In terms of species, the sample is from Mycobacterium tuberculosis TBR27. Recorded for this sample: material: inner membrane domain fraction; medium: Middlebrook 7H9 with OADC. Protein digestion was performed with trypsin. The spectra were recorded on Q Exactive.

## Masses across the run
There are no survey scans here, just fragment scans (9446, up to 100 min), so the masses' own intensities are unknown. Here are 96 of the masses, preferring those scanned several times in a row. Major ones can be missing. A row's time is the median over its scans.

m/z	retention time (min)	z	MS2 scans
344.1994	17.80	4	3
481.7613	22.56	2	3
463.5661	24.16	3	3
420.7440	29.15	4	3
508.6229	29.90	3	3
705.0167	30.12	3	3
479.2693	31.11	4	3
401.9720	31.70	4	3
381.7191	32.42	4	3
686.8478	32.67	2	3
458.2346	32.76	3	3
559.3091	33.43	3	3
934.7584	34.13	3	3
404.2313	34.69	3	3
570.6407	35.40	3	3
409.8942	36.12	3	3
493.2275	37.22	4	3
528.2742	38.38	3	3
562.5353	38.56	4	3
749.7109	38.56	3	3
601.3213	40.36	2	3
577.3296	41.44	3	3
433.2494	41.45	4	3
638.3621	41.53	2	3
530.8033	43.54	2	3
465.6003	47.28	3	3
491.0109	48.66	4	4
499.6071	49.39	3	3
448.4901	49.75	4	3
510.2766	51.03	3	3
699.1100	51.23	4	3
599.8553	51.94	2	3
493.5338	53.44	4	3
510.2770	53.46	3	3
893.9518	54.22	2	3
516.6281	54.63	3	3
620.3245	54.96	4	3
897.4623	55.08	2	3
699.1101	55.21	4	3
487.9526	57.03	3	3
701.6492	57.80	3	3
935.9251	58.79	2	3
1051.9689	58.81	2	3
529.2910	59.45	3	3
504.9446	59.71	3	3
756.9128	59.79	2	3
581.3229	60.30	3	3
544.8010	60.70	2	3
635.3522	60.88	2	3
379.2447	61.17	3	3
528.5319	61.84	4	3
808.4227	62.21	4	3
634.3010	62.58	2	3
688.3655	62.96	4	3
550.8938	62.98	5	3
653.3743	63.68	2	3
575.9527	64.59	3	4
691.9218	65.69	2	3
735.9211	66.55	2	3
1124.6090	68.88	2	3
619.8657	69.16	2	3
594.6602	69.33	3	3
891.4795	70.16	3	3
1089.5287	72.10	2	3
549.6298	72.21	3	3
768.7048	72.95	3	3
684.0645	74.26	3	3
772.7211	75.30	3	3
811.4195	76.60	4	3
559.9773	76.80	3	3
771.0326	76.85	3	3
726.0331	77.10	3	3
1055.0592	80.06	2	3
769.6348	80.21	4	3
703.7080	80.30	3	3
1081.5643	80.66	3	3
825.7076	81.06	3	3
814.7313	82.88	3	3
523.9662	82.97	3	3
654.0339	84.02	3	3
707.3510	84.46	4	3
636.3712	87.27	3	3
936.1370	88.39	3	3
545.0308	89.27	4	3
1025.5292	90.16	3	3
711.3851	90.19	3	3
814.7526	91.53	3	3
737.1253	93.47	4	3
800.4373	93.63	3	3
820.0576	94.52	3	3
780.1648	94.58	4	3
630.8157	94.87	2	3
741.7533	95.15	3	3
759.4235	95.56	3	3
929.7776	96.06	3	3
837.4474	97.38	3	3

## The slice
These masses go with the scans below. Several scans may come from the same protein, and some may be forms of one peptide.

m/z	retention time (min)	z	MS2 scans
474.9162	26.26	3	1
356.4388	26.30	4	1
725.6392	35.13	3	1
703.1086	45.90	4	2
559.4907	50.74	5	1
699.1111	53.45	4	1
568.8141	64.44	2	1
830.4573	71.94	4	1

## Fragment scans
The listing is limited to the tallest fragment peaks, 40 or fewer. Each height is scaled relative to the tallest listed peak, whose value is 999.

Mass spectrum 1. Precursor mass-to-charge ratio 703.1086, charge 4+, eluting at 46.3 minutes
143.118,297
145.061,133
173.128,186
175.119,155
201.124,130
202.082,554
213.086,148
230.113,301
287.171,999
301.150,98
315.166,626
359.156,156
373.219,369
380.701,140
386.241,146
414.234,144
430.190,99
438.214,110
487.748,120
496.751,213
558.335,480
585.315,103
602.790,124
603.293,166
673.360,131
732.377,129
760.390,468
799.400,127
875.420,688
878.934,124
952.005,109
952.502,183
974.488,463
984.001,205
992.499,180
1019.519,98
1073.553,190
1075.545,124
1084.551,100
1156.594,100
Peak labels: 175.119: y1 +R, 373.219: y3 +PT, 558.335: y5 +GK, 673.360: y6 +D, 760.390: y7 +S, 380.701: y7(2+), 875.420: y8 +D, 438.214: y8(2+), 974.488: y9 +V, 487.748: y9(2+), 1073.553: y10 +V, 878.934: y16(2+), 984.001: y18(2+) +PI, 1019.519: y19(2+) +A, 799.400: y22(3+) +TQE, 145.061: b2 +SG, 202.082: b3 +G, 315.166: b4 +I, 414.234: b5 +V, 1156.594: y11-CH4SO, 952.005: y18-CH4SO(2+), 287.171: a4, 386.241: a5, 173.128: int(VT-CO), 201.124: int(VT), 230.113: int(TQ), 301.150: int(VSN), 359.156: int(TQE), 430.190: int(TQEA), 952.502: y18-CH4SO(2+) 13C
Likeliest peptide: SGGIVTQEAPIHVSNVM[+15.9949]VVDSDGKPTR (confident, 98%)
Protein: Large ribosomal subunit protein uL24 (rplX, P9WHB7)

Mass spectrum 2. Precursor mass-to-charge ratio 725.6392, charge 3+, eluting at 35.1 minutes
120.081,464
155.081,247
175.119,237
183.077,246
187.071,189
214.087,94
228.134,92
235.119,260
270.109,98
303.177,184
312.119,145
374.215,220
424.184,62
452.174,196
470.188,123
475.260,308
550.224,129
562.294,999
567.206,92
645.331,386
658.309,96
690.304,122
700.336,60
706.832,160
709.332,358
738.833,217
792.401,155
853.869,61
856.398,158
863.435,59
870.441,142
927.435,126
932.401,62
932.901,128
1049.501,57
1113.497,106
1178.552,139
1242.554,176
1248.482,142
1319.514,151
Peak labels: 175.119: y1 +R, 303.177: y2 +Q, 374.215: y3 +A, 475.260: y4 +T, 562.294: y5 +S, 709.332: y6 +M[+15.9949], 856.398: y7 +F, 927.435: y8 +A, 1113.497: y10 +AD, 690.304: y12(2+) +HE, 738.833: y13(2+) +P, 932.401: y17(2+), 183.077: b2 +[-17.0265]-QA, 312.119: b3 +E, 470.188: b5 +GT, 1248.482: b12, 1319.514: b13 +A, 645.331: y6-CH4SO, 792.401: y7-CH4SO, 863.435: y8-CH4SO, 1049.501: y10-CH4SO, 1178.552: y11-CH4SO, 658.309: y12-CH4SO(2+), 706.832: y13-CH4SO(2+), 452.174: b5-H2O, 155.081: a2, 187.071: int(EG), 235.119: int(PH), 550.224: int(PHEAD), 120.081: immonium F, 932.901: y17(2+) 13C
Likeliest peptide: [-17.0265]-QAEGTDNPHEADAFM[+15.9949]STAQR (confident, 99%)
Protein: DUF2786 domain-containing protein (A4S10_00200, A0A045J0E4)

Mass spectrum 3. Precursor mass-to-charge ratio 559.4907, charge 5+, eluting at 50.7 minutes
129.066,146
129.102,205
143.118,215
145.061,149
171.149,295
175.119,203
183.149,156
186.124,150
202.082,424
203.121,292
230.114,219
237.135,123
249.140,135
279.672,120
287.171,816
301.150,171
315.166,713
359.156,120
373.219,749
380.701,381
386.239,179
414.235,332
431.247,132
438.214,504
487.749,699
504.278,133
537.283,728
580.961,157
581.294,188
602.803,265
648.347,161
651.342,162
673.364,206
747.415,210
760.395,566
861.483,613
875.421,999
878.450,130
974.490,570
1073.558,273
Compared with scan 1, this peptide measures about 15.99 Da lighter. Shared peaks include scan 1's y6, y7, y7(2+), y8, y8(2+), y9, y9(2+) and y10.
Peak labels: 175.119: y1 +R, 373.219: y3 +PT, 279.672: y5(2+) +GK, 673.364: y6 +D, 760.395: y7 +S, 380.701: y7(2+), 875.421: y8 +D, 438.214: y8(2+), 974.490: y9 +V, 487.749: y9(2+), 1073.558: y10 +V, 537.283: y10(2+), 602.803: y11(2+) +M, 580.961: y16(3+), 145.061: b2 +SG, 202.082: b3 +G, 315.166: b4 +I, 414.235: b5 +V, 287.171: a4, 386.239: a5, 186.124: int(GK), 230.114: int(TQ), 237.135: int(HV), 301.150: int(VSN), 359.156: int(TQE), 648.347: int(PIHVSN), 581.294: y16(3+) 13C
Likeliest peptide: SGGIVTQEAPIHVSNVMVVDSDGKPTR (confident, 99%)
Protein: Large ribosomal subunit protein uL24 (rplX, P9WHB7)

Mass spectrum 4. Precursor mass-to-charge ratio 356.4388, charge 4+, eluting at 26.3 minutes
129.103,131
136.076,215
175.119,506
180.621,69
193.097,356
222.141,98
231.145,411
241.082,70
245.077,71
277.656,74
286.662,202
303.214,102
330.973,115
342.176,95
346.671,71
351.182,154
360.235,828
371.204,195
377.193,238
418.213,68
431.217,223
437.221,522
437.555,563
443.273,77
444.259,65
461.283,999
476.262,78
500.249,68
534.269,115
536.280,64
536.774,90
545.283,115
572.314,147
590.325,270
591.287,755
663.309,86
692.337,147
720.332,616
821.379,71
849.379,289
Peak labels: 175.119: y1 +R, 303.214: y2 +K, 360.235: y3 +G, 180.621: y3(2+), 461.283: y4 +T, 231.145: y4(2+), 590.325: y5 +E, 545.283: y9(2+), 418.213: y10(3+) +Y, 437.221: y11(3+) +G, 443.273: y4-H2O, 444.259: y4-NH3, 222.141: y4-H2O(2+), 351.182: y6-H2O(2+), 536.280: y9-H2O(2+), 536.774: y9-NH3(2+), 572.314: b5-NH3, 286.662: b5-NH3(2+), 245.077: int(DE), 371.204: int(RVD), 377.193: int(GYR), 476.262: int(GYRV), 500.249: int(RVDE), 534.269: int(YRVD), 136.076: immonium Y, 437.555: y11(3+) 13C
Likeliest peptide: IGYRVDEETGKR (confident, 99%)
Protein: Large ribosomal subunit protein uL24 (rplX, P9WHB7)

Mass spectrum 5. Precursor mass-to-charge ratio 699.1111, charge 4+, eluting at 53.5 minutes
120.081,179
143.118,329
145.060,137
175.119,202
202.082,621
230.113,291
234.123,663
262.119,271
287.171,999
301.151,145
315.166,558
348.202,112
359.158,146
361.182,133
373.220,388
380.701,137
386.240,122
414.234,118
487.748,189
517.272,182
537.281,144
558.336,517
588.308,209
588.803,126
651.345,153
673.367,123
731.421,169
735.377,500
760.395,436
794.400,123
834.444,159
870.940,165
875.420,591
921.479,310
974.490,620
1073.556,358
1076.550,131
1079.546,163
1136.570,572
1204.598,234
The same neutral mass as scan 3, at another charge, but 3 min later. The peaks in common include scan 3's y6, y7, y7(2+), y8, y9, y9(2+), y10 and y10(2+).
Peak labels: 175.119: y1 +R, 373.220: y3 +PT, 558.336: y5 +GK, 673.367: y6 +D, 760.395: y7 +S, 380.701: y7(2+), 875.420: y8 +D, 974.490: y9 +V, 487.748: y9(2+), 1073.556: y10 +V, 537.281: y10(2+), 1204.598: y11 +M, 870.940: y16(2+), 145.060: b2 +SG, 202.082: b3 +G, 315.166: b4 +I, 414.234: b5 +V, 287.171: a4, 386.240: a5, 230.113: int(TQ), 301.151: int(VSN), 348.202: int(PIH), 359.158: int(TQE)
Likeliest peptide: SGGIVTQEAPIHVSNVMVVDSDGKPTR (confident, 99%)
Protein: Large ribosomal subunit protein uL24 (rplX, P9WHB7)

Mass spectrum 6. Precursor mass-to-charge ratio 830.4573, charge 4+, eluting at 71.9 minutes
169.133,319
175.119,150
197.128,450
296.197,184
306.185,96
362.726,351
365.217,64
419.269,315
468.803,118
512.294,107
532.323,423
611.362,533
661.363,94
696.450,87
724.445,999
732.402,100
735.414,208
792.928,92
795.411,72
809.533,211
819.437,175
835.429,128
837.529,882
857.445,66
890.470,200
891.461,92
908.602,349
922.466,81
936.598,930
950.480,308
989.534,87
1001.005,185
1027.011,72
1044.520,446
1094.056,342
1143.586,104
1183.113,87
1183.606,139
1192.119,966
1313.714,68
Peak labels: 175.119: y1 +R, 532.323: y4 +PFL, 661.363: y5 +E, 732.402: y6 +A, 819.437: y7 +S, 890.470: y8 +A, 989.534: y9 +V, 1313.714: y13, 735.414: y14(2+) +R, 792.928: y15(2+) +D, 857.445: y16(2+) +E, 950.480: y18(2+) +GE, 1001.005: y19(2+) +T, 1044.520: y20(2+) +S, 1094.056: y21(2+) +V, 1143.586: y22(2+) +V, 1192.119: y23(2+) +P, 512.294: b6, 611.362: b7 +V, 306.185: b7(2+), 724.445: b8 +L, 362.726: b8(2+), 837.529: b9 +I, 419.269: b9(2+), 936.598: b10 +V, 468.803: b10(2+), 1183.113: y23-H2O(2+), 1183.606: y23-NH3(2+), 696.450: a8, 809.533: a9, 908.602: a10, 169.133: int(VP-CO), 197.128: int(VP), 296.197: int(VPV), 891.461: y8 13C
Likeliest peptide: RGVGAAVLIVPVVSTGEEDRPGAVVASAEPFLR (confident, 99%)
Protein: Probable cytosol aminopeptidase (pepA, P9WHT3)

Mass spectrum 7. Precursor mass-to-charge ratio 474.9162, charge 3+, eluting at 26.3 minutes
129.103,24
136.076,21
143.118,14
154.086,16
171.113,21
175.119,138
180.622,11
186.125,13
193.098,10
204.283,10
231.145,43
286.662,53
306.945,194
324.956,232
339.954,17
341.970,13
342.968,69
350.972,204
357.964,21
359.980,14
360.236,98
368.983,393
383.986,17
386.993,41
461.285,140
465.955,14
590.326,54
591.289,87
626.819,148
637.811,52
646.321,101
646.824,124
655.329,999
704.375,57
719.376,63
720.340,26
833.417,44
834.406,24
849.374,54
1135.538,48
Same neutral mass as scan 4, at another charge and at about the same time. The peaks in common include scan 4's y1, y3, y3(2+), y4, y4(2+) and y5.
Peak labels: 175.119: y1 +R, 360.236: y3 +GK, 180.622: y3(2+), 461.285: y4 +T, 231.145: y4(2+), 590.326: y5 +E, 719.376: y6 +E, 626.819: y10(2+), 655.329: y11(2+) +G, 171.113: b2 +IG, 704.375: b6, 833.417: b7 +E, 646.321: y11-H2O(2+), 286.662: b5-NH3(2+), 143.118: a2, 186.125: int(GK), 136.076: immonium Y, 646.824: y11-H2O(2+) 13C, 834.406: b7 13C
Likeliest peptide: IGYRVDEETGKR (confident, 99%)
Protein: Large ribosomal subunit protein uL24 (rplX, P9WHB7)

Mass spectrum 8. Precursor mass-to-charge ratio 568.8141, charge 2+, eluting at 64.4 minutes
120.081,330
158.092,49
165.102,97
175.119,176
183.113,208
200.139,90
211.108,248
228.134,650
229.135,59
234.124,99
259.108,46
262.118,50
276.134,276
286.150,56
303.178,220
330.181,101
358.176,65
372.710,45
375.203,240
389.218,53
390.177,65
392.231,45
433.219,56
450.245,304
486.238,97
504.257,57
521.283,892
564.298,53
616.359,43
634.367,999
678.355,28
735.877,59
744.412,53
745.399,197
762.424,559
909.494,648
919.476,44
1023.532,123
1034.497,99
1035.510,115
Peak labels: 175.119: y1 +R, 303.178: y3 +GA, 450.245: y4 +F, 521.283: y5 +A, 634.367: y6 +L, 762.424: y7 +Q, 909.494: y8 +F, 1023.532: y9 +N, 228.134: b2 +LN, 375.203: b3 +F, 158.092: y1-NH3, 286.150: y3-NH3, 433.219: y4-NH3, 504.257: y5-NH3, 745.399: y7-NH3, 211.108: b2-NH3, 358.176: b3-NH3, 486.238: b4-NH3, 200.139: a2, 234.124: int(NF-CO), 262.118: int(NF), 276.134: int(FQ), 389.218: int(FQL), 390.177: int(NFQ), 120.081: immonium F, 229.135: b2 13C
Likeliest peptide: LNFQLAFGAR (confident, 99%)
Protein: DUF2786 domain-containing protein (A4S10_00200, A0A045J0E4)

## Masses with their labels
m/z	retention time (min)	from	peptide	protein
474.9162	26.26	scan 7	IGYRVDEETGKR	rplX
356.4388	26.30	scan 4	IGYRVDEETGKR	rplX
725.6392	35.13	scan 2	[-17.0265]-QAEGTDNPHEADAFM[+15.9949]STAQR	DUF2786 domain-containing protein (A0A045J0E4)
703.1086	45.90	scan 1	SGGIVTQEAPIHVSNVM[+15.9949]VVDSDGKPTR	rplX
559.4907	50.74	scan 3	SGGIVTQEAPIHVSNVMVVDSDGKPTR	rplX
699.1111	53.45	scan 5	SGGIVTQEAPIHVSNVMVVDSDGKPTR	rplX
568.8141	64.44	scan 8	LNFQLAFGAR	DUF2786 domain-containing protein (A0A045J0E4)
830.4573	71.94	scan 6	RGVGAAVLIVPVVSTGEEDRPGAVVASAEPFLR	pepA

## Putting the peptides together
- Scans 1, 3, 4, 5 and 7: 2 peptides of Large ribosomal subunit protein uL24 (rplX, P9WHB7). These scans cover residues 56-94 of its 105 residues.
- Scans 2 and 8: 2 peptides of DUF2786 domain-containing protein (A4S10_00200, A0A045J0E4). These scans cover residues 16-35 and 148-157 of its 249 residues.